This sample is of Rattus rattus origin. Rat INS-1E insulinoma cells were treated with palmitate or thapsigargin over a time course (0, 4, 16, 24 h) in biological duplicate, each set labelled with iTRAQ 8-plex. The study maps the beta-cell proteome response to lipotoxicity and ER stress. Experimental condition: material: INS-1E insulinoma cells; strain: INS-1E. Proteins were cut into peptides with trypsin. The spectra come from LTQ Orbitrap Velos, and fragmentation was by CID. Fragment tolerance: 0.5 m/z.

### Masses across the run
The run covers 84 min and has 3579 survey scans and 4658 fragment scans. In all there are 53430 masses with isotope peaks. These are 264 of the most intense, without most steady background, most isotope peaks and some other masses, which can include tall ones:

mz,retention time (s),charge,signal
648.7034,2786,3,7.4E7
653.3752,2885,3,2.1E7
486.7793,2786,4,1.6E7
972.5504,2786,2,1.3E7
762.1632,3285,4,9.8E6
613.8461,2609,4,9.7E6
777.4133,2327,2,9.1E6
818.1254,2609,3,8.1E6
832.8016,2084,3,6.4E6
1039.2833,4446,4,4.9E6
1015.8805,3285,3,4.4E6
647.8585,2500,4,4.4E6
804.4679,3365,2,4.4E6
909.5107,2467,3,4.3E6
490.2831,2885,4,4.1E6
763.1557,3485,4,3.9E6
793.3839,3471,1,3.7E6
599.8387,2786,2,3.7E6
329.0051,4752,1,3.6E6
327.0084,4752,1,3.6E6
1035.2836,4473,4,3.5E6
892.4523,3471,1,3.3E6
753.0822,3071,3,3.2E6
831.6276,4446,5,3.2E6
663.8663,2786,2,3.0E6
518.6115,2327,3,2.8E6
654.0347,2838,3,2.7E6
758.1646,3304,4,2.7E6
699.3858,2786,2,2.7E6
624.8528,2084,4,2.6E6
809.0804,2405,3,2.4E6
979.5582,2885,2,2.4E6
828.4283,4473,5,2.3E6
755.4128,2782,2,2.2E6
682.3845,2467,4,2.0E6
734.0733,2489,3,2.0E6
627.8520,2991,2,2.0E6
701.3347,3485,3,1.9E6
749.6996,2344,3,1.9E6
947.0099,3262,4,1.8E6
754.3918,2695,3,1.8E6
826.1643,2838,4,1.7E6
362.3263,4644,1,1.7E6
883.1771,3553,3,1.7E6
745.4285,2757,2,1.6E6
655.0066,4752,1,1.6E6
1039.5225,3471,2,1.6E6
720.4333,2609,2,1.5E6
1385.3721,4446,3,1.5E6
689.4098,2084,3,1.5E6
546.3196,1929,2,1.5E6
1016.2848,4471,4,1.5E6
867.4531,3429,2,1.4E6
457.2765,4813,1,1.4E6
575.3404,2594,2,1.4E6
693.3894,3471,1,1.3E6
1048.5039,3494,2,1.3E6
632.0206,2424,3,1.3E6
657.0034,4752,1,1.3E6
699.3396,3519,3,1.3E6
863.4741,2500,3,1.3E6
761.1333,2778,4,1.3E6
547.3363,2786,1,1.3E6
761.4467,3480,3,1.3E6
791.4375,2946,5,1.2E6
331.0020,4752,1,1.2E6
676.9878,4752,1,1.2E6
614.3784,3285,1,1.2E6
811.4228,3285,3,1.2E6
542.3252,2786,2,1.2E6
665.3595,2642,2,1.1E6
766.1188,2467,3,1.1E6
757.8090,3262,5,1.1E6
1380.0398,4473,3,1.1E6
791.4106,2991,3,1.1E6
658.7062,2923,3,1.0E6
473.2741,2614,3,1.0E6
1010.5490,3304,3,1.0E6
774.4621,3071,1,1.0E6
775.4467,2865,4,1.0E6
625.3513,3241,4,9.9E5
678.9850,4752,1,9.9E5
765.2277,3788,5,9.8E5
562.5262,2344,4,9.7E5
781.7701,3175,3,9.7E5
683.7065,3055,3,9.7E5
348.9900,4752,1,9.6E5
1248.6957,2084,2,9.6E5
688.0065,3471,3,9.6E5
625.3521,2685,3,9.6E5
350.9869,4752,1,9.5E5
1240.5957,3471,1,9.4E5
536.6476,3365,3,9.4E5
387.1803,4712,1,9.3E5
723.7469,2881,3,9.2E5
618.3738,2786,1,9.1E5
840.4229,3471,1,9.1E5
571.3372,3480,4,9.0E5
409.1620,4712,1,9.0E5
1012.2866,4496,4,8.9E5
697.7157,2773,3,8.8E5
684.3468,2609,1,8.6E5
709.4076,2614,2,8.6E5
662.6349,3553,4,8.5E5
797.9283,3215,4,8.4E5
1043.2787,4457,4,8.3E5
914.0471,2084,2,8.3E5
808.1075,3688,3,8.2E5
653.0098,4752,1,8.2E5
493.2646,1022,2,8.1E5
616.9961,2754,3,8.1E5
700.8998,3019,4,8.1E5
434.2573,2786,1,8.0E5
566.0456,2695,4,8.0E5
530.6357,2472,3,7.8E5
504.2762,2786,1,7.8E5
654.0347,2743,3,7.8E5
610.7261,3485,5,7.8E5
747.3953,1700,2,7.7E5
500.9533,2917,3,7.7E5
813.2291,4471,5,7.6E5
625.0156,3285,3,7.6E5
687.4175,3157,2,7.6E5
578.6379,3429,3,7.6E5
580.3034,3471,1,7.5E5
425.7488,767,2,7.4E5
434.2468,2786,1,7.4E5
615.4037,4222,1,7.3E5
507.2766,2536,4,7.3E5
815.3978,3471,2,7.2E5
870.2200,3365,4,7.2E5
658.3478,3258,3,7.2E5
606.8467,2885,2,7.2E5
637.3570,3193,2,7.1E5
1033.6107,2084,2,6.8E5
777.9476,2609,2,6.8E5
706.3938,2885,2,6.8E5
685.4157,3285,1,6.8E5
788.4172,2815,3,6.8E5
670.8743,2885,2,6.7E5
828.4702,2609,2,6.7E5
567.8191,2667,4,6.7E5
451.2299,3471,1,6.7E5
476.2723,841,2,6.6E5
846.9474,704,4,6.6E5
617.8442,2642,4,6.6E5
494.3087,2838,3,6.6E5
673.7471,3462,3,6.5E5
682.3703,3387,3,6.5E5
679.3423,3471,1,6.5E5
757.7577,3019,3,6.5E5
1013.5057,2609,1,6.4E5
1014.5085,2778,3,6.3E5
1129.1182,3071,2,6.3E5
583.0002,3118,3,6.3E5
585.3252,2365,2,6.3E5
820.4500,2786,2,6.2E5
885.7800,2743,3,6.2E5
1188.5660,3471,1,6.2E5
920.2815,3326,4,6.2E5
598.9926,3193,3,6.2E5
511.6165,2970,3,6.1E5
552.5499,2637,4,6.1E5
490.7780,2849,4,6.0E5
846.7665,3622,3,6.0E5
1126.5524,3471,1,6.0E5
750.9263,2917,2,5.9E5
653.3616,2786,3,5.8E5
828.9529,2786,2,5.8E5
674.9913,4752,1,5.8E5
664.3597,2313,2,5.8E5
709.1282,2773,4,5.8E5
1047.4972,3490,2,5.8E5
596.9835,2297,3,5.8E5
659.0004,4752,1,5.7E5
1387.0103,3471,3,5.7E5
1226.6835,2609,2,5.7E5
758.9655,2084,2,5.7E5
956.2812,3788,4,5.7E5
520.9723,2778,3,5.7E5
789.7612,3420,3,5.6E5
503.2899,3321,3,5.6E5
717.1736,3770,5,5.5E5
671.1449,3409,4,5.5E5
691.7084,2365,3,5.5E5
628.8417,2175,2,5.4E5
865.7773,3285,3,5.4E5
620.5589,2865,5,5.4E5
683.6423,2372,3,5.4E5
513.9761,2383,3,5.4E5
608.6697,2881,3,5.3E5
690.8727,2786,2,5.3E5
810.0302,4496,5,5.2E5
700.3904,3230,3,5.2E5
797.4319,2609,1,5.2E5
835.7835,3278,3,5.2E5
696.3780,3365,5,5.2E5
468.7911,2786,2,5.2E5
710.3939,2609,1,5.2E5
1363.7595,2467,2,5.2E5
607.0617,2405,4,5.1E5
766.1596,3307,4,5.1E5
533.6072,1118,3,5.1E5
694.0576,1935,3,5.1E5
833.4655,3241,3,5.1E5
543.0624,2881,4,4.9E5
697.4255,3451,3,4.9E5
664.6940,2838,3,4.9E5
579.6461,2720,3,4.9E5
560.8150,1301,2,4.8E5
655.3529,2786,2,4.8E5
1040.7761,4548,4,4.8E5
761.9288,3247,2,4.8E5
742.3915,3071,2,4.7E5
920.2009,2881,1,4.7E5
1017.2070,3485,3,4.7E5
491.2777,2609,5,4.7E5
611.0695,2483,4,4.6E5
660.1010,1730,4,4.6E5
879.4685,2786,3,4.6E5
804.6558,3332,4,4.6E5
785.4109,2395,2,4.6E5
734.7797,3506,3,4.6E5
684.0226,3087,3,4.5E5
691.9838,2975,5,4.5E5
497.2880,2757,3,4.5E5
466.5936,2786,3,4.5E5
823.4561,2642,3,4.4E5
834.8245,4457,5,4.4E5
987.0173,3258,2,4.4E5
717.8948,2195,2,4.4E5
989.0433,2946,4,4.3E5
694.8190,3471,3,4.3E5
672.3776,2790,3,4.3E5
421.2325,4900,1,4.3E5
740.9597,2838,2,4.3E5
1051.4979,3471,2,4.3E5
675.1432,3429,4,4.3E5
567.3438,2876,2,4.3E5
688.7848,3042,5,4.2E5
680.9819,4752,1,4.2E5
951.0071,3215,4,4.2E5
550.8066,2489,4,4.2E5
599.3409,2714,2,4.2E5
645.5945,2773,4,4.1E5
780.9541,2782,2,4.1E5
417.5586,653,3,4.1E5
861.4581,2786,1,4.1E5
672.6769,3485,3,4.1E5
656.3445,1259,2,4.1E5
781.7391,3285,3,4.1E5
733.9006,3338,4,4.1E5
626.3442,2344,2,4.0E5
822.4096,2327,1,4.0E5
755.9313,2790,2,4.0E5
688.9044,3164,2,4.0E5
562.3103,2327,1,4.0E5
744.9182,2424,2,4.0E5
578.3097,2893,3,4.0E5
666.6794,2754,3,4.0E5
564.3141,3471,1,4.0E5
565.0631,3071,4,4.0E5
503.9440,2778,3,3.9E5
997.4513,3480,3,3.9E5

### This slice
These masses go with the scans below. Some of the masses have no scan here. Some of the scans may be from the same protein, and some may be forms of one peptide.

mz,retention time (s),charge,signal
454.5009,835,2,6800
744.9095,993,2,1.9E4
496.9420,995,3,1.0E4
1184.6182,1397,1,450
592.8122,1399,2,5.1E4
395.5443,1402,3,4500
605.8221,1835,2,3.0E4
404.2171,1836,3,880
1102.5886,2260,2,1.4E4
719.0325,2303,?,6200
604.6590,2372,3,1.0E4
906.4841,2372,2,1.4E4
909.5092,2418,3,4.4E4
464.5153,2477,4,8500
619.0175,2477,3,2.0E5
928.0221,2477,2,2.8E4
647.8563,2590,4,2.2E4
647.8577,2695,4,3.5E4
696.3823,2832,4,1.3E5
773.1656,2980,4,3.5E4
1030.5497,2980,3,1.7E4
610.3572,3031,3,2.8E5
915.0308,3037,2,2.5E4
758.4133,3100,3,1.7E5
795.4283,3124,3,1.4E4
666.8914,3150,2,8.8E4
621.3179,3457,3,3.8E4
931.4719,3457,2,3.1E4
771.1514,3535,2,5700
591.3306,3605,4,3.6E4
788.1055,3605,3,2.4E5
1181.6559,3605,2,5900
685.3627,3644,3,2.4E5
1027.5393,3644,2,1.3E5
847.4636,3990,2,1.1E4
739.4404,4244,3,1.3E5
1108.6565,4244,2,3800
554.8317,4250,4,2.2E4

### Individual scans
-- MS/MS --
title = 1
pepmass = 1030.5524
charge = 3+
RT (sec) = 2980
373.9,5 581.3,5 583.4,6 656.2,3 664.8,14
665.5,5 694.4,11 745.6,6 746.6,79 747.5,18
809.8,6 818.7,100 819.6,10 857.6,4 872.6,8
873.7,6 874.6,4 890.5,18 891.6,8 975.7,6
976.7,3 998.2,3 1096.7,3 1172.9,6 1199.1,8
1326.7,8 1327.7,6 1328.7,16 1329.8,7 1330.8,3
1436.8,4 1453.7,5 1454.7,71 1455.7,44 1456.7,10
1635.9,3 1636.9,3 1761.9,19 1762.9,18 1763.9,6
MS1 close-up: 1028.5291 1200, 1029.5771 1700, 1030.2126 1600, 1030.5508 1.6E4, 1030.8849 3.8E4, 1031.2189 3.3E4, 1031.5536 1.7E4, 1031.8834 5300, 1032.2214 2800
Proposed peptide: (itraq8)-FELPM(ox)GTTEQPPLPQQTQPPTK(itraq8)
Assignment confidence: 90%
Other candidates: none
Source protein: Cleavage and polyadenylation specificity factor subunit 4 (Cpsf4, Q5FVR7, Rattus norvegicus)
Peaks accounted for: 746.6 (y4); 373.9 (y4++); 975.7 (y6); 1328.7 (y9); 664.8 (y9++); 1635.9 (y12); 818.7 (y12++); 581.3 (b2); 694.4 (b3); 1096.7 (b7); 1326.7 (b9); 1454.7 (b10); 1761.9 (b13); 857.6 (y5-NH3); 1436.8 (b10-H2O); 872.6 (b13-H2O++); 747.5 (y4 isotope); 976.7 (y6 isotope); 1327.7 (b9 isotope); 1329.8 (y9 isotope); 1455.7 (b10 isotope); 1636.9 (y12 isotope); 1762.9 (b13 isotope)

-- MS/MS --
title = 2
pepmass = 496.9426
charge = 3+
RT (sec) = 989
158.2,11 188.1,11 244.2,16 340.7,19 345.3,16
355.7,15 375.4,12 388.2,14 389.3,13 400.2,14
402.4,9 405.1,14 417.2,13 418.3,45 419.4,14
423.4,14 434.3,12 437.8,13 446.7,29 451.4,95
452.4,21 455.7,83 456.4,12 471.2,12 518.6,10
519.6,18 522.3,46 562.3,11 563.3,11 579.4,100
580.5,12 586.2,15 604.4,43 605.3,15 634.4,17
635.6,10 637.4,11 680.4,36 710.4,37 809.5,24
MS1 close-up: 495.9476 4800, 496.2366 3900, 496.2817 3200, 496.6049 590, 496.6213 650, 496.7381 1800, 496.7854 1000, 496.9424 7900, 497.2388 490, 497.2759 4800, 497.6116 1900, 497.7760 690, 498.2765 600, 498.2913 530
Proposed peptide: (itraq8)-EEM(ox)VTGAK(itraq8)
Assignment confidence: 99%
Other candidates: none
Source protein: E3 ubiquitin-protein ligase synoviolin (Syvn1, A6HZC0, Rattus norvegicus)
Peaks accounted for: 451.4 (y1); 522.3 (y2); 579.4 (y3); 680.4 (y4); 340.7 (y4++); 563.3 (b2); 710.4 (b3); 809.5 (b4); 405.1 (b4++); 455.7 (b5++); 562.3 (y3-NH3); 446.7 (b5-H2O++); 434.3 (b1 or y1-NH3); 452.4 (y1 isotope); 580.5 (y3 isotope)

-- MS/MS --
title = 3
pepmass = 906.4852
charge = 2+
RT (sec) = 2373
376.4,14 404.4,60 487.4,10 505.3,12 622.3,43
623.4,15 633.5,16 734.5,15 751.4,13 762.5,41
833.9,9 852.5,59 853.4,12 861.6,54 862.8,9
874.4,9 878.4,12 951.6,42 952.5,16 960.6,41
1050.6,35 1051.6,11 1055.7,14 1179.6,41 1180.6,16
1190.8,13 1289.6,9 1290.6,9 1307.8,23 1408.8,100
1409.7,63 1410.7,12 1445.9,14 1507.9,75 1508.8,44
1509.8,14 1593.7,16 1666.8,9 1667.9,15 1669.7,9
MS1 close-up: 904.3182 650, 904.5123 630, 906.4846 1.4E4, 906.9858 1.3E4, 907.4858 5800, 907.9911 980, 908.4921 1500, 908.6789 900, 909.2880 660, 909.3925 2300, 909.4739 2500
Proposed peptide: (itraq8)-VTQEVVTESSVSSR
Assignment confidence: 99%
Other candidates: none
Source protein: Desmoglein 2 (Dsg2, A0A8I6AG90, Rattus norvegicus)
Peaks accounted for: 622.3 (y6); 751.4 (y7); 852.5 (y8); 951.6 (y9); 1050.6 (y10); 1179.6 (y11); 1307.8 (y12); 1408.8 (y13); 404.4 (b1); 505.3 (b2); 633.5 (b3); 762.5 (b4); 861.6 (b5); 960.6 (b6); 1190.8 (b8); 1289.6 (y12-H2O); 487.4 (b2-H2O); 1445.9 (b11-H2O); 376.4 (a1); 734.5 (a4); 623.4 (y6 isotope); 853.4 (y8 isotope); 862.8 (b5 isotope); 952.5 (y9 isotope); 1051.6 (y10 isotope); 1180.6 (y11 isotope); 1290.6 (y12-H2O isotope); 1409.7 (y13 isotope)

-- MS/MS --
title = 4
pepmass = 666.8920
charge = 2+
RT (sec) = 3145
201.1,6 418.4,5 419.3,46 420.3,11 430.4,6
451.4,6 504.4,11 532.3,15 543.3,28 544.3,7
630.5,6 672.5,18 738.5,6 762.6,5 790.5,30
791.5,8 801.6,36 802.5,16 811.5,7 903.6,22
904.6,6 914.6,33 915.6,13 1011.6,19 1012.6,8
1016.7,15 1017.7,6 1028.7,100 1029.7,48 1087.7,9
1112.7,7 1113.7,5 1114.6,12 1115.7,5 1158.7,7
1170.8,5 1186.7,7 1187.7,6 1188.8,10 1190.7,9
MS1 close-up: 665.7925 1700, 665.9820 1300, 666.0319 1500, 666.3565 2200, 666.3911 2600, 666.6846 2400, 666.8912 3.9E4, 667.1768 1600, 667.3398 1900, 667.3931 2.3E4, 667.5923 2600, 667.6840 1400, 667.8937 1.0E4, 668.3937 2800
Proposed peptide: (itraq8)-NIEEILAAR
Assignment confidence: 99%
Other candidates: none
Source protein: DNL-type zinc finger (Dnlz, D3ZWJ1, Rattus norvegicus)
Peaks accounted for: 430.4 (y4); 543.3 (y5); 672.5 (y6); 801.6 (y7); 914.6 (y8); 419.3 (b1); 532.3 (b2); 790.5 (b4); 903.6 (b5); 1016.7 (b6); 1087.7 (b7); 1158.7 (b8); 504.4 (a2); 762.6 (a4); 420.3 (b1 isotope); 544.3 (y5 isotope); 791.5 (b4 isotope); 802.5 (y7 isotope); 904.6 (b5 isotope); 915.6 (y8 isotope); 1017.7 (b6 isotope)

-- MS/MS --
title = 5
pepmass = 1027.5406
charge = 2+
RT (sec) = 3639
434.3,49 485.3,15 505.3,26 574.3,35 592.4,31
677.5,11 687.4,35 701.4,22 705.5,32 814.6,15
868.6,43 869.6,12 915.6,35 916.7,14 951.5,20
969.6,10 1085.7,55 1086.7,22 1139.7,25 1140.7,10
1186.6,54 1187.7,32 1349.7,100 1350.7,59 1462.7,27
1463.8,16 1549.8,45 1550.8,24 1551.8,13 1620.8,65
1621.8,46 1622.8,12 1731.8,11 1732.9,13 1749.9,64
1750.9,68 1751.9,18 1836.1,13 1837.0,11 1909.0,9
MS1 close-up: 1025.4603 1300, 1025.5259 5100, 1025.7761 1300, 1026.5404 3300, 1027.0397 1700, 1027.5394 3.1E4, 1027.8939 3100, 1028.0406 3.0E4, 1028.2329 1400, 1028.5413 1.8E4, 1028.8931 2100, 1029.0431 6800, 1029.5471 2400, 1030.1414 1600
Proposed peptide: (itraq8)-EASIYTGITLSEYFR
Assignment confidence: 99%
Other candidates: none
Source protein: V-type proton ATPase catalytic subunit A (Atp6v1a, A0A1W2Q641, Rattus norvegicus)
Peaks accounted for: 485.3 (y3); 701.4 (y5); 814.6 (y6); 915.6 (y7); 1085.7 (y9); 1186.6 (y10); 1349.7 (y11); 1462.7 (y12); 1549.8 (y13); 1620.8 (y14); 434.3 (b1); 505.3 (b2); 592.4 (b3); 705.5 (b4); 868.6 (b5); 969.6 (b6); 1139.7 (b8); 1732.9 (b13); 574.3 (b3-H2O); 687.4 (b4-H2O); 951.5 (b6-H2O); 677.5 (a4); 869.6 (b5 isotope); 916.7 (y7 isotope); 1086.7 (y9 isotope); 1140.7 (b8 isotope); 1187.7 (y10 isotope); 1350.7 (y11 isotope); 1463.8 (y12 isotope); 1550.8 (y13 isotope); 1621.8 (y14 isotope)

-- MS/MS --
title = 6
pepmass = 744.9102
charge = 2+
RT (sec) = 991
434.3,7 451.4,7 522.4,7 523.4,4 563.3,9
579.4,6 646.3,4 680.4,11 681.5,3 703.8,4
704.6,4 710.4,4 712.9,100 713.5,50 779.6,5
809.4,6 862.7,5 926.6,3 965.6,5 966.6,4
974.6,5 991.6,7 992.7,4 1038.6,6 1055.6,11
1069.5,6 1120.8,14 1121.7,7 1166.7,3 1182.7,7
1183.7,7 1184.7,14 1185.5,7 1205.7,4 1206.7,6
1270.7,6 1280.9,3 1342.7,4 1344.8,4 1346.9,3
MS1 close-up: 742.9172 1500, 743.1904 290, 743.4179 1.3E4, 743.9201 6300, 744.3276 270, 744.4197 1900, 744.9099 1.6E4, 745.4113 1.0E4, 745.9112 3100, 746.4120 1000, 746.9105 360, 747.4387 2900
The same neutral mass as scan 2, in a different charge state and at about the same time. The peaks in common include scan 2's b2, b3, b4, y1, y2, y3 and y4.
Proposed peptide: (itraq8)-EEM(ox)VTGAK(itraq8)
Assignment confidence: 99%
Other candidates: none
Source protein: E3 ubiquitin-protein ligase synoviolin (Syvn1, A6HZC0, Rattus norvegicus)
Peaks accounted for: 451.4 (y1); 522.4 (y2); 579.4 (y3); 680.4 (y4); 779.6 (y5); 926.6 (y6); 1055.6 (y7); 563.3 (b2); 710.4 (b3); 809.4 (b4); 681.5 (y4 isotope)

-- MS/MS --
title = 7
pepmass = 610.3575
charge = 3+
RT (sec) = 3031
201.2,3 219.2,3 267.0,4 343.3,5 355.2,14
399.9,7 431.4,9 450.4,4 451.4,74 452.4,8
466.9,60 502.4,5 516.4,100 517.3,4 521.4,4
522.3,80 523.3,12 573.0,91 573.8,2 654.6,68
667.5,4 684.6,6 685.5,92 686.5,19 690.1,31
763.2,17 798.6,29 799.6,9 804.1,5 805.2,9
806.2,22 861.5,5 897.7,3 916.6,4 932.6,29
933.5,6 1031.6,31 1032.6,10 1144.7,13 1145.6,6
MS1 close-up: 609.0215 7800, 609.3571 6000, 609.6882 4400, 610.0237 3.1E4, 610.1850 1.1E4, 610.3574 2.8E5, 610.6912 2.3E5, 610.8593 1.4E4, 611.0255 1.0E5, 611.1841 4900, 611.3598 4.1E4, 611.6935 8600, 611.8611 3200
Proposed peptide: (itraq8)-EGLEQAVLYAK(itraq8)
Assignment confidence: 99%
Other candidates: none
Source protein: Putative hydroxypyruvate isomerase (Hyi, F1LZJ4, Rattus norvegicus)
Peaks accounted for: 451.4 (y1); 522.3 (y2); 685.5 (y3); 343.3 (y3++); 798.6 (y4); 399.9 (y4++); 897.7 (y5); 861.5 (b5); 431.4 (b5++); 932.6 (b6); 466.9 (b6++); 1031.6 (b7); 516.4 (b7++); 1144.7 (b8); 573.0 (b8++); 654.6 (b9++); 690.1 (b10++); 667.5 (y3-H2O); 452.4 (y1 isotope); 523.3 (y2 isotope); 686.5 (y3 isotope); 799.6 (y4 isotope); 933.5 (b6 isotope); 1032.6 (b7 isotope); 1145.6 (b8 isotope)

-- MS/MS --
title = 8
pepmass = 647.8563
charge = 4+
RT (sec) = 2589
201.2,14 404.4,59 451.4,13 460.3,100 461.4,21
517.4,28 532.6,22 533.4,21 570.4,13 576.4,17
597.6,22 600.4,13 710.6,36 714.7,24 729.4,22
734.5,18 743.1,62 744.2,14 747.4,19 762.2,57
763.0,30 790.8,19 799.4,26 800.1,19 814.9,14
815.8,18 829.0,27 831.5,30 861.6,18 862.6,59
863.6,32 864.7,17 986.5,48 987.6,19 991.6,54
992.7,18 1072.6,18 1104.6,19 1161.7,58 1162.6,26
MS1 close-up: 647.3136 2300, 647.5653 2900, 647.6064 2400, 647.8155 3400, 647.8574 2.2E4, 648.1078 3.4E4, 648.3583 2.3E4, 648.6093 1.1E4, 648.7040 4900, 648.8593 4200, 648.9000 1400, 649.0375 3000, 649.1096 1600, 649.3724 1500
Proposed peptide: (itraq8)-VLTEDELGHPEK(itraq8)GDAITR
Assignment confidence: 98%
Other candidates: none
Source protein: Farnesyl pyrophosphate synthase (Fdps, P05369, Rattus norvegicus)
Peaks accounted for: 460.3 (y4); 597.6 (y8++); 714.7 (y10++); 743.1 (y11++); 799.4 (y12++); 576.4 (y13+++); 404.4 (b1); 517.4 (b2); 747.4 (b4); 862.6 (b5); 991.6 (b6); 1104.6 (b7); 1161.7 (b8); 710.6 (b14+++); 600.4 (b3-H2O); 729.4 (y17+++ or b4-H2O); 461.4 (y4 isotope); 863.6 (b5 isotope); 992.7 (b6 isotope); 1162.6 (b8 isotope)

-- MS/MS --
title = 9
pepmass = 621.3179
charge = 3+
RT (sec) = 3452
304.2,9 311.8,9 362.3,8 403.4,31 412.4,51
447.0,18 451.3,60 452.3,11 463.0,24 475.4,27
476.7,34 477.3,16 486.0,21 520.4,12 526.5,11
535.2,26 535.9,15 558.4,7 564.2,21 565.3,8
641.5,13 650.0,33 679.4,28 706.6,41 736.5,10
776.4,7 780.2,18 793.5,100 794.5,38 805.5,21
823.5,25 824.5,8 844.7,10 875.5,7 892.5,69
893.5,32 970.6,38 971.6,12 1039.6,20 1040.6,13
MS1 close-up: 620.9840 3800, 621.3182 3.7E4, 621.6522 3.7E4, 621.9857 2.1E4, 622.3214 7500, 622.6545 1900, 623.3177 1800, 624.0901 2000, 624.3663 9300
Proposed peptide: (itraq8)-GIM(ox)NSFVNDIFER
Assignment confidence: 99%
Other candidates: none
Source protein: Histone H2B type 1 (Q00715, Rattus norvegicus)
Peaks accounted for: 304.2 (y2); 451.3 (y3); 679.4 (y5); 793.5 (y6); 892.5 (y7); 447.0 (y7++); 1039.6 (y8); 520.4 (y8++); 362.3 (b1); 475.4 (b2); 311.8 (b3++); 736.5 (b4); 823.5 (b5); 412.4 (b5++); 970.6 (b6); 486.0 (b6++); 535.2 (b7++); 650.0 (b9++); 706.6 (b10++); 780.2 (b11++); 844.7 (b12++); 776.4 (y6-NH3); 875.5 (y7-NH3); 805.5 (b5-H2O); 526.5 (b7-H2O++); 564.2 (y4 or y9++); 452.3 (y3 isotope); 794.5 (y6 isotope); 824.5 (b5 isotope); 893.5 (y7 isotope); 971.6 (b6 isotope); 1040.6 (y8 isotope)

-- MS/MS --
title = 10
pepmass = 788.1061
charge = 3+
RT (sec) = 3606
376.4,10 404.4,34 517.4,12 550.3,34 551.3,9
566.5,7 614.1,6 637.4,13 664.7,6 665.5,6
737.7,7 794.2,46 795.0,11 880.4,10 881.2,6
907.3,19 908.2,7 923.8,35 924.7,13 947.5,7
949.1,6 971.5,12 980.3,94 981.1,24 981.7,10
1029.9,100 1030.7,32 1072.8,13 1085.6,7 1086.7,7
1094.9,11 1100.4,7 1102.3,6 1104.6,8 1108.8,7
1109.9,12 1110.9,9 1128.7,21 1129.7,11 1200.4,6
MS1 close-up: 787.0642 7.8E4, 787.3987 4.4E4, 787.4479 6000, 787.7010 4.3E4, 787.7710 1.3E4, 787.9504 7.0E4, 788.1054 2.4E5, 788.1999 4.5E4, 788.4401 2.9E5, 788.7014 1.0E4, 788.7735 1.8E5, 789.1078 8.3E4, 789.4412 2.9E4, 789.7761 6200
Proposed peptide: (itraq8)-VLSGDLSQLPAGVRDFVER
Assignment confidence: 99%
Other candidates: none
Source protein: Phosphoenolpyruvate carboxykinase [GTP], mitochondrial (Pck2, F1LQJ7, Rattus norvegicus)
Peaks accounted for: 550.3 (y4); 737.7 (y13++); 794.2 (y14++); 880.4 (y16++); 923.8 (y17++); 980.3 (y18++); 404.4 (b1); 517.4 (b2); 1104.6 (b8); 907.3 (b15++); 1029.9 (b17++); 1094.9 (b18++); 1085.6 (b18-H2O++); 376.4 (a1); 551.3 (y4 isotope)

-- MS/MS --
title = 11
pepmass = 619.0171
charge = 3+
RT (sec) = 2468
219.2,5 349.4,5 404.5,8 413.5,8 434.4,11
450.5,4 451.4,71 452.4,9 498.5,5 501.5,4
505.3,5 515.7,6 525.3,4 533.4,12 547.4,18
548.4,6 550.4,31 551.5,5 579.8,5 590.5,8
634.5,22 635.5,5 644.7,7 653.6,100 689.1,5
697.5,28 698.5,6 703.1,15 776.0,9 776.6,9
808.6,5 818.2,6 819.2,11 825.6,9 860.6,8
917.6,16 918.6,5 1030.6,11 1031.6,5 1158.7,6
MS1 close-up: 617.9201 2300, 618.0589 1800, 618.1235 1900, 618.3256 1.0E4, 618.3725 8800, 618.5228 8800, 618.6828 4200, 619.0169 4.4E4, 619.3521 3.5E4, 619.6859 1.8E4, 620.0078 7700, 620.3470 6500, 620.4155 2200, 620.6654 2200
Proposed peptide: (itraq8)-EVTPEGLQM(ox)VK(itraq8)
Assignment confidence: 99%
Other candidates: none
Source protein: Bifunctional phosphoribosylaminoimidazole carboxylase/phosphoribosylaminoimidazole succinocarboxamide synthetase (Paics, P51583, Rattus norvegicus)
Peaks accounted for: 451.4 (y1); 550.4 (y2); 697.5 (y3); 349.4 (y3++); 825.6 (y4); 413.5 (y4++); 498.5 (y6++); 533.4 (b2); 634.5 (b3); 860.6 (b5); 917.6 (b6); 1030.6 (b7); 1158.7 (b8); 653.6 (b9++); 703.1 (b10++); 808.6 (y4-NH3); 450.5 (b6-H2O++); 505.3 (a2); 434.4 (b1 or y1-NH3); 452.4 (y1 isotope); 551.5 (y2 isotope); 635.5 (b3 isotope); 698.5 (y3 isotope); 918.6 (b6 isotope); 1031.6 (b7 isotope)

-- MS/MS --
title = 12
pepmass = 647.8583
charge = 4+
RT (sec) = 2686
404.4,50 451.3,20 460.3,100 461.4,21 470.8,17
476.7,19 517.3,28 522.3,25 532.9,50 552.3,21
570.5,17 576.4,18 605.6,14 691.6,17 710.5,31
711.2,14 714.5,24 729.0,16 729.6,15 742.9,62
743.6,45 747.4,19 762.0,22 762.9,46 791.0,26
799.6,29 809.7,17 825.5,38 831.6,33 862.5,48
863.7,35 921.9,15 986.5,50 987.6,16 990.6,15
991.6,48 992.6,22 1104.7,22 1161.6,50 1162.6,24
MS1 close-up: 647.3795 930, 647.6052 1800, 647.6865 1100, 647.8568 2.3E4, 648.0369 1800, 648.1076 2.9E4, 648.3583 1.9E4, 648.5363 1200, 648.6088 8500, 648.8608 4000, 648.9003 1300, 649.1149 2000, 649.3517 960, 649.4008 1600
Same precursor as scan 8, but 2 min later. The peaks in common include that scan's b7, b8, b14+++, y4, y10++, y11++, y12++ and y13+++.
Proposed peptide: (itraq8)-VLTEDELGHPEK(itraq8)GDAITR
Assignment confidence: 98%
Other candidates: none
Source protein: Farnesyl pyrophosphate synthase (Fdps, P05369, Rattus norvegicus)
Peaks accounted for: 460.3 (y4); 532.9 (y7++); 714.5 (y10++); 476.7 (y10+++); 742.9 (y11++); 799.6 (y12++); 576.4 (y13+++); 921.9 (y14++); 691.6 (y16+++); 404.4 (b1); 517.3 (b2); 747.4 (b4); 862.5 (b5); 991.6 (b6); 1104.7 (b7); 1161.6 (b8); 762.9 (b11++); 710.5 (b14+++); 461.4 (y4 isotope); 992.6 (b6 isotope); 1162.6 (b8 isotope)

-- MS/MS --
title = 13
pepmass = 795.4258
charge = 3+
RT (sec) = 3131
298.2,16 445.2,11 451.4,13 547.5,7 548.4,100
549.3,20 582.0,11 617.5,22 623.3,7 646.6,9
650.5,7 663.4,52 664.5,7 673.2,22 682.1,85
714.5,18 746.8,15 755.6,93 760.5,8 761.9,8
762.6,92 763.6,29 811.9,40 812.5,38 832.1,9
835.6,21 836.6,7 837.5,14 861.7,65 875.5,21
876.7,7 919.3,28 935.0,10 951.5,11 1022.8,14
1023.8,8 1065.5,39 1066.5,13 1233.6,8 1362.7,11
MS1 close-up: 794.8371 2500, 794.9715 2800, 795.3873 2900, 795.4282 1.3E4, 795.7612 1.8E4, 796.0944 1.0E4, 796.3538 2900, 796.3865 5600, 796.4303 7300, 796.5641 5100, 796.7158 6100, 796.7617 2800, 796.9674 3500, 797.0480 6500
Proposed peptide: (itraq8)-TGC(cam)TINNPAEFIVDPK(itraq8)
Assignment confidence: 99%
Other candidates: none
Source protein: Filamin B (Flnb, A0A0G2JXT8, Rattus norvegicus)
Peaks accounted for: 451.4 (y1); 548.4 (y2); 663.4 (y3); 762.6 (y4); 875.5 (y5); 1022.8 (y6); 623.3 (b3); 837.5 (b5); 951.5 (b6); 1065.5 (b7); 582.0 (b8++); 1233.6 (b9); 617.5 (b9++); 1362.7 (b10); 682.1 (b10++); 755.6 (b11++); 811.9 (b12++); 861.7 (b13++); 919.3 (b14++); 549.3 (y2 isotope); 664.5 (y3 isotope); 763.6 (y4 isotope); 876.7 (y5 isotope); 1023.8 (y6 isotope); 1066.5 (b7 isotope)

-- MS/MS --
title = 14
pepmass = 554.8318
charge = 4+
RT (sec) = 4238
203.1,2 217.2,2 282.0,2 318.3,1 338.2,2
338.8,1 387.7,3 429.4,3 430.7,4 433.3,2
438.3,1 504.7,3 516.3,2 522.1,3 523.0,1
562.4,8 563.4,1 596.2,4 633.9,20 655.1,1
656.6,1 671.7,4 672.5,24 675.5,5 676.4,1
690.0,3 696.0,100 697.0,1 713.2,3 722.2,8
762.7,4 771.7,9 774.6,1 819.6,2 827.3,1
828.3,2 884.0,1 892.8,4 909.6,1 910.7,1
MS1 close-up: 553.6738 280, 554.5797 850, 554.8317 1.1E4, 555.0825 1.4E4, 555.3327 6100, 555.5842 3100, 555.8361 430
Proposed peptide: (itraq8)-QELVTK(itraq8)IDHILDAL
Assignment confidence: 99%
Other candidates: none
Source protein: Dolichyl-diphosphooligosaccharide--protein glycosyltransferase subunit 1 (Rpn1, P07153, Rattus norvegicus)
Peaks accounted for: 203.1 (y2); 671.7 (y9++); 722.2 (y10++); 771.7 (y11++); 892.8 (y13++); 433.3 (b1); 562.4 (b2); 675.5 (b3); 633.9 (b11+++); 672.5 (b12+++); 696.0 (b13+++); 762.7 (y11-H2O++); 563.4 (b2 isotope); 676.4 (b3 isotope)

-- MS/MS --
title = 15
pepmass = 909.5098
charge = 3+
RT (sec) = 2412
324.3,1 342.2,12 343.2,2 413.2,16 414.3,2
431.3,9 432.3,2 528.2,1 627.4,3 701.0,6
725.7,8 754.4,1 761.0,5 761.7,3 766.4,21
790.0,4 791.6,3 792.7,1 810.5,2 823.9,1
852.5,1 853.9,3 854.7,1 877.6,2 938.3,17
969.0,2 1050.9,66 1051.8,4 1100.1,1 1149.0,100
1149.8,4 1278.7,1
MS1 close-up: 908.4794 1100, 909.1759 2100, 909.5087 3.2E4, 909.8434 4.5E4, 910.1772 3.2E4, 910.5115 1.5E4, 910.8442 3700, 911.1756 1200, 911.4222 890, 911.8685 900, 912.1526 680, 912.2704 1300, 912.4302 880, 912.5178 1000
Proposed peptide: (ac)-SETAPVPQPASVAPEK(itraq8)PAATK(itraq8)
Assignment confidence: 90%
Other candidates: none
Source protein: Histone H1.1 (H1-1, D4A3K5, Rattus norvegicus)
Peaks accounted for: 791.6 (y5); 725.7 (y8++); 761.0 (y9++); 853.9 (y11++); 938.3 (y13++); 1050.9 (y15++); 701.0 (y15+++); 1149.0 (y17++); 766.4 (y17+++); 790.0 (y18+++); 431.3 (b4); 627.4 (b6); 852.5 (b8); 342.2 (b3-H2O); 413.2 (b4-H2O); 414.3 (b4-H2O isotope); 432.3 (b4 isotope); 792.7 (y5 isotope)

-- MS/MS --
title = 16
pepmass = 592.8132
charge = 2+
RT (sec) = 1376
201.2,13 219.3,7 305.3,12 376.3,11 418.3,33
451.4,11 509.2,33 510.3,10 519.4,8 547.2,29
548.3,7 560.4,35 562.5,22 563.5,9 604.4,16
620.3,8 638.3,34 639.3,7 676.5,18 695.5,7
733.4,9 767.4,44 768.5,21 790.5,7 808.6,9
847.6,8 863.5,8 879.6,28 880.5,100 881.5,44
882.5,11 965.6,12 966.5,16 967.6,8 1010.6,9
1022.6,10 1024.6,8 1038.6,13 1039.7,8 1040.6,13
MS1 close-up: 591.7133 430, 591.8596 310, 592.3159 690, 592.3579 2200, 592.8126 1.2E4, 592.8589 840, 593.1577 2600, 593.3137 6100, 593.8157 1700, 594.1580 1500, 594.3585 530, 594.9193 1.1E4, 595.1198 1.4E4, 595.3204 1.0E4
Proposed peptide: (itraq8)-LEENGYR
Assignment confidence: 90%
Other candidates: none
Source protein: Oxysterol-binding protein (Osbp, D4A9D8, Rattus norvegicus)
Peaks accounted for: 509.2 (y4); 638.3 (y5); 767.4 (y6); 418.3 (b1); 676.5 (b3); 790.5 (b4); 847.6 (b5); 1010.6 (b6); 620.3 (y5-H2O); 519.4 (a2); 510.3 (y4 isotope); 639.3 (y5 isotope); 768.5 (y6 isotope)

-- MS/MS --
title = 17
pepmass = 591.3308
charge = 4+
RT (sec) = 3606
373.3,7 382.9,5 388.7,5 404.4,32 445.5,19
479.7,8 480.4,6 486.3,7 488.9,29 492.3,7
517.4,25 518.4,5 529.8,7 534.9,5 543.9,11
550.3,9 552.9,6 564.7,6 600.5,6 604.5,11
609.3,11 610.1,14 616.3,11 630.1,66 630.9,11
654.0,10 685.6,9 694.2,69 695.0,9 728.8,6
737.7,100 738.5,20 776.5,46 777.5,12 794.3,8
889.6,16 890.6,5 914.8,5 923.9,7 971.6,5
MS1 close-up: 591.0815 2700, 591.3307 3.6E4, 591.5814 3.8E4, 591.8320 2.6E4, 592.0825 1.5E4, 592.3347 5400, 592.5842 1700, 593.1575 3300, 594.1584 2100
The same neutral mass as scan 10, at another charge and at about the same time. The peaks in common include that scan's b1, b2, y4, y13++ and y14++.
Proposed peptide: (itraq8)-VLSGDLSQLPAGVRDFVER
Assignment confidence: 99%
Other candidates: none
Source protein: Phosphoenolpyruvate carboxykinase [GTP], mitochondrial (Pck2, F1LQJ7, Rattus norvegicus)
Peaks accounted for: 550.3 (y4); 630.1 (y11++); 694.2 (y12++); 737.7 (y13++); 794.3 (y14++); 616.3 (y17+++); 654.0 (y18+++); 404.4 (b1); 517.4 (b2); 604.5 (b3); 776.5 (b5); 889.6 (b6); 445.5 (b6++); 609.3 (b9++); 600.5 (b9-H2O++); 518.4 (b2 isotope); 777.5 (b5 isotope); 890.6 (b6 isotope)

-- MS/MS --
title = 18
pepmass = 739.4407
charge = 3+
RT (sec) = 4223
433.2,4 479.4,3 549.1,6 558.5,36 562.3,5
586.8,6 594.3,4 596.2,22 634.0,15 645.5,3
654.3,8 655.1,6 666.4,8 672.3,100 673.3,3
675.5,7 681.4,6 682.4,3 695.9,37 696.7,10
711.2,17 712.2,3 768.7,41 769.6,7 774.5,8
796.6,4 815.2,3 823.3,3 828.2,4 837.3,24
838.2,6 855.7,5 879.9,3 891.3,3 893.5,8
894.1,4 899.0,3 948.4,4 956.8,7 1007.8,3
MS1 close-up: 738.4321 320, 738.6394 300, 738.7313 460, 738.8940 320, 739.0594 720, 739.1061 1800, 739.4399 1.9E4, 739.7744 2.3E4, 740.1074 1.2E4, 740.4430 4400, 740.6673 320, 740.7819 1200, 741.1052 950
Same neutral mass as scan 14, in a different charge state and at about the same time. The peaks in common include that scan's b1, b2, b3, b11+++, b12+++ and b13+++.
Proposed peptide: (itraq8)-QELVTK(itraq8)IDHILDAL
Assignment confidence: 99%
Other candidates: none
Source protein: Dolichyl-diphosphooligosaccharide--protein glycosyltransferase subunit 1 (Rpn1, P07153, Rattus norvegicus)
Peaks accounted for: 681.4 (y6); 796.6 (y7); 433.2 (b1); 562.3 (b2); 675.5 (b3); 774.5 (b4); 711.2 (b7++); 768.7 (b8++); 837.3 (b9++); 558.5 (b9+++); 596.2 (b10+++); 634.0 (b11+++); 672.3 (b12+++); 695.9 (b13+++); 682.4 (y6 isotope)

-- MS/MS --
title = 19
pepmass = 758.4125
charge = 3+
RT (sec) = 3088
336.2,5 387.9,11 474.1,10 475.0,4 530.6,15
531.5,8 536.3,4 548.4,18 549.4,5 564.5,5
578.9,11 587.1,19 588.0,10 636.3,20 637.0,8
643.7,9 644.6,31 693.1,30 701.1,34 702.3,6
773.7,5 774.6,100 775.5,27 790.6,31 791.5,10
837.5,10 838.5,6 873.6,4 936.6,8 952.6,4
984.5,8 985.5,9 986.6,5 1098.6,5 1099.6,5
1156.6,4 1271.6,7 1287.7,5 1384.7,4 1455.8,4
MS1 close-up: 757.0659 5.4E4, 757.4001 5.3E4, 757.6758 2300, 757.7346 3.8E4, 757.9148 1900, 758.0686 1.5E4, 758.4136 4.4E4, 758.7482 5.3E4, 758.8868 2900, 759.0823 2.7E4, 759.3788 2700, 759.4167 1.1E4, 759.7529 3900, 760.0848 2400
Proposed peptide: (itraq8)-GM(diox)NTLVGYDLVPEPK(itraq8)
Assignment confidence: 35%
Other candidates: none
Source protein: Cytochrome c oxidase subunit 5A, mitochondrial (Cox5a, P11240, Rattus norvegicus), if the peptide is right
Peaks accounted for: 548.4 (y2); 774.6 (y4); 387.9 (y4++); 873.6 (y5); 952.6 (b6); 587.1 (b8++); 1287.7 (b9); 644.6 (b9++); 701.1 (b10++); 549.4 (y2 isotope); 775.5 (y4 isotope)

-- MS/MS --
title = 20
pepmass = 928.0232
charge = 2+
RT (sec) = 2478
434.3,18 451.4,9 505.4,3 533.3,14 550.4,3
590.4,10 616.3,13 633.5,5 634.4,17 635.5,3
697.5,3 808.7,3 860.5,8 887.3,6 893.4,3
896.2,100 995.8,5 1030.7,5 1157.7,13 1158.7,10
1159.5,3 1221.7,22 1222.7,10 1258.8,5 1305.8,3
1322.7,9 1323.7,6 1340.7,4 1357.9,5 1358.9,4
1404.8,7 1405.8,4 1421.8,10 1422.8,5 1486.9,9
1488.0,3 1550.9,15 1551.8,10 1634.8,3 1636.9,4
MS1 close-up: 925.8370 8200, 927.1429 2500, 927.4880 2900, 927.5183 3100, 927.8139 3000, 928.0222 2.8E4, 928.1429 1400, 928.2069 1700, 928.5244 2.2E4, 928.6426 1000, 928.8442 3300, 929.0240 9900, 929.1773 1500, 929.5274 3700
Same neutral mass as scan 11, at another charge and at about the same time. Shared peaks include that scan's b2, b3, b5, b7, b8, y1, y2 and y3.
Proposed peptide: (itraq8)-EVTPEGLQM(ox)VK(itraq8)
Assignment confidence: 99%
Other candidates: none
Source protein: Bifunctional phosphoribosylaminoimidazole carboxylase/phosphoribosylaminoimidazole succinocarboxamide synthetase (Paics, P51583, Rattus norvegicus)
Peaks accounted for: 451.4 (y1); 550.4 (y2); 697.5 (y3); 995.8 (y6); 1221.7 (y8); 1322.7 (y9); 1421.8 (y10); 434.3 (b1); 533.3 (b2); 634.4 (b3); 860.5 (b5); 1030.7 (b7); 1158.7 (b8); 616.3 (b3-H2O); 505.4 (a2); 635.5 (b3 isotope); 1159.5 (b8 isotope); 1222.7 (y8 isotope); 1323.7 (y9 isotope); 1422.8 (y10 isotope)

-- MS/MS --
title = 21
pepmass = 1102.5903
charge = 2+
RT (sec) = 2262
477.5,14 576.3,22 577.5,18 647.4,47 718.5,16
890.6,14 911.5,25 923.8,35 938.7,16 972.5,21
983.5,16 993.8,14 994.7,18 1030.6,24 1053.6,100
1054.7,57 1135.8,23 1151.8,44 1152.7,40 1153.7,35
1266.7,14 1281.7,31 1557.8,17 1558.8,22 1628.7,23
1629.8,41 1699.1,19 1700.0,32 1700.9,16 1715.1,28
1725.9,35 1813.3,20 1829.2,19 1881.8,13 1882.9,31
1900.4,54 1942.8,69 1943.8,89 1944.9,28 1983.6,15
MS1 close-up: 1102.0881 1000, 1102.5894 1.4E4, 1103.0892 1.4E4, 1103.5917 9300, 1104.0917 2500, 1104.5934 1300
Proposed peptide: (itraq8)-SLAAAGYDVEK(itraq8)NN(deam)SR
Assignment confidence: 70%
Other candidates: (itraq8)-SLAAAGYDVEK(itraq8)N(deam)NSR (30%)
The site of the modification is ambiguous.
Source protein: Histone H1.1 (H1-1, D4A3K5, Rattus norvegicus)
Peaks accounted for, taking the likeliest candidate: 923.8 (y5); 1151.8 (y7); 1266.7 (y8); 1557.8 (y11); 1628.7 (y12); 1700.0 (y13); 576.3 (b3); 647.4 (b4); 718.5 (b5); 938.7 (b7); 1053.6 (b8); 1281.7 (b10); 1942.8 (b13); 477.5 (a2); 1054.7 (b8 isotope); 1700.9 (y13 isotope); 1943.8 (b13 isotope)

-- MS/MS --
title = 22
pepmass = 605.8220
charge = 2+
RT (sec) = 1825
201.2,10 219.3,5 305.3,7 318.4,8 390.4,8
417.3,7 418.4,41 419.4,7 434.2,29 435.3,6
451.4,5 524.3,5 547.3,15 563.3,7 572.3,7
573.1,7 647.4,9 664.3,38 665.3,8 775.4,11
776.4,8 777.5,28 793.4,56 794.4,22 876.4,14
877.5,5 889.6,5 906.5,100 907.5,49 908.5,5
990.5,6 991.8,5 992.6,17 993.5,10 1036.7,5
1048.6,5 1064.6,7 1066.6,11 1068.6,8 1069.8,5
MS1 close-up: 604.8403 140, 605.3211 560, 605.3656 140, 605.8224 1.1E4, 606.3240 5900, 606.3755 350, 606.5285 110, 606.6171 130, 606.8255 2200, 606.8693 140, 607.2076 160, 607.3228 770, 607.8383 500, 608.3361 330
Proposed peptide: (itraq8)-IETEVC(cam)R
Assignment confidence: 99%
Other candidates: none
Source protein: Centromere/kinetochore protein zw10 homolog (Zw10, Q4V8C2, Rattus norvegicus)
Peaks accounted for: 434.2 (y3); 563.3 (y4); 664.3 (y5); 793.4 (y6); 418.4 (b1); 547.3 (b2); 777.5 (b4); 876.4 (b5); 1036.7 (b6); 417.3 (y3-NH3); 775.4 (y6-H2O); 390.4 (a1); 419.4 (b1 isotope); 435.3 (y3 isotope); 665.3 (y5 isotope); 794.4 (y6 isotope); 877.5 (b5 isotope)

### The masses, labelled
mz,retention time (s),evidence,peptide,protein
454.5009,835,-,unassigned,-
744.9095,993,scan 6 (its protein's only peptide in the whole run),(itraq8)-EEM(ox)VTGAK(itraq8),Syvn1 (rests on one peptide)
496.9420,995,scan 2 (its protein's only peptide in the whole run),(itraq8)-EEM(ox)VTGAK(itraq8),Syvn1 (rests on one peptide)
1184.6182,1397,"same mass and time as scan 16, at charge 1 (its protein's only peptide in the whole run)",(itraq8)-LEENGYR,Osbp (rests on one peptide)
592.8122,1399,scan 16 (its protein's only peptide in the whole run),(itraq8)-LEENGYR,Osbp (rests on one peptide)
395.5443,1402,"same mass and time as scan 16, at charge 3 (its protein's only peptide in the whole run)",(itraq8)-LEENGYR,Osbp (rests on one peptide)
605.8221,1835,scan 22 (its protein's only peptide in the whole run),(itraq8)-IETEVC(cam)R,Zw10 (rests on one peptide)
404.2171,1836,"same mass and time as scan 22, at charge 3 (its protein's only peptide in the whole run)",(itraq8)-IETEVC(cam)R,Zw10 (rests on one peptide)
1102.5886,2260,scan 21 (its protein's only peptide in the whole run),(itraq8)-SLAAAGYDVEK(itraq8)NN(deam)SR (site uncertain),H1-1 (rests on one peptide)
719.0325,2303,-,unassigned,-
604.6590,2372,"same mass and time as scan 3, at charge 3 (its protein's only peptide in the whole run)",(itraq8)-VTQEVVTESSVSSR,Dsg2 (rests on one peptide)
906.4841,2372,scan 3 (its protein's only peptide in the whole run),(itraq8)-VTQEVVTESSVSSR,Dsg2 (rests on one peptide)
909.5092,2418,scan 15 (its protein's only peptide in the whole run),(ac)-SETAPVPQPASVAPEK(itraq8)PAATK(itraq8),H1-1 (rests on one peptide)
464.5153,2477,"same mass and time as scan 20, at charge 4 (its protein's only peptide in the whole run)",(itraq8)-EVTPEGLQM(ox)VK(itraq8),Paics (rests on one peptide)
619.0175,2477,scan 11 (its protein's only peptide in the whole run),(itraq8)-EVTPEGLQM(ox)VK(itraq8),Paics (rests on one peptide)
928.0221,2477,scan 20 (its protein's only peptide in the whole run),(itraq8)-EVTPEGLQM(ox)VK(itraq8),Paics (rests on one peptide)
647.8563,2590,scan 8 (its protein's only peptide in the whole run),(itraq8)-VLTEDELGHPEK(itraq8)GDAITR,Fdps (rests on one peptide)
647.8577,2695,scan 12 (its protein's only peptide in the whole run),(itraq8)-VLTEDELGHPEK(itraq8)GDAITR,Fdps (rests on one peptide)
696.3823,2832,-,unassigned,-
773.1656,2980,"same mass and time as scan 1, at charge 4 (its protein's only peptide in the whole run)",(itraq8)-FELPM(ox)GTTEQPPLPQQTQPPTK(itraq8),Cpsf4 (rests on one peptide)
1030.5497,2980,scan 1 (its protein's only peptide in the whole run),(itraq8)-FELPM(ox)GTTEQPPLPQQTQPPTK(itraq8),Cpsf4 (rests on one peptide)
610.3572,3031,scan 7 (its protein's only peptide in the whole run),(itraq8)-EGLEQAVLYAK(itraq8),Hyi (rests on one peptide)
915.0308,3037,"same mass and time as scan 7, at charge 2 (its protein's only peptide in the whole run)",(itraq8)-EGLEQAVLYAK(itraq8),Hyi (rests on one peptide)
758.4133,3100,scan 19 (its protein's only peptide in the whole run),(itraq8)-GM(diox)NTLVGYDLVPEPK(itraq8) (only a guess),"Cox5a, if the peptide is right (rests on one peptide)"
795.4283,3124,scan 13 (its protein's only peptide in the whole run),(itraq8)-TGC(cam)TINNPAEFIVDPK(itraq8),Flnb (rests on one peptide)
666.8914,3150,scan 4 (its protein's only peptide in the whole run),(itraq8)-NIEEILAAR,Dnlz (rests on one peptide)
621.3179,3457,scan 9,(itraq8)-GIM(ox)NSFVNDIFER,Histone H2B type 1 (Q00715)
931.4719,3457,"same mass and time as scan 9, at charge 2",(itraq8)-GIM(ox)NSFVNDIFER,Histone H2B type 1 (Q00715)
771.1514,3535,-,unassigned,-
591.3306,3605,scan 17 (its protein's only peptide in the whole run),(itraq8)-VLSGDLSQLPAGVRDFVER,Pck2 (rests on one peptide)
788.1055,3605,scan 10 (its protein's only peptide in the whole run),(itraq8)-VLSGDLSQLPAGVRDFVER,Pck2 (rests on one peptide)
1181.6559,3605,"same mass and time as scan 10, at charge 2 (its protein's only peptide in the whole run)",(itraq8)-VLSGDLSQLPAGVRDFVER,Pck2 (rests on one peptide)
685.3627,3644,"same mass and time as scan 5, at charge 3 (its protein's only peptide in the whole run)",(itraq8)-EASIYTGITLSEYFR,Atp6v1a (rests on one peptide)
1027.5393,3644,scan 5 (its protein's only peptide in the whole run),(itraq8)-EASIYTGITLSEYFR,Atp6v1a (rests on one peptide)
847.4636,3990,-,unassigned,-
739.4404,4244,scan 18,(itraq8)-QELVTK(itraq8)IDHILDAL,Rpn1
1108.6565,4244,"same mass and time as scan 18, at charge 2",(itraq8)-QELVTK(itraq8)IDHILDAL,Rpn1
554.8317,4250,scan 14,(itraq8)-QELVTK(itraq8)IDHILDAL,Rpn1

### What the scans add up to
- Scans 15 and 21: 2 peptides of Histone H1.1 (H1-1, D4A3K5, Rattus norvegicus). These scans cover residues 2-22 and 67-81 of its 214 residues.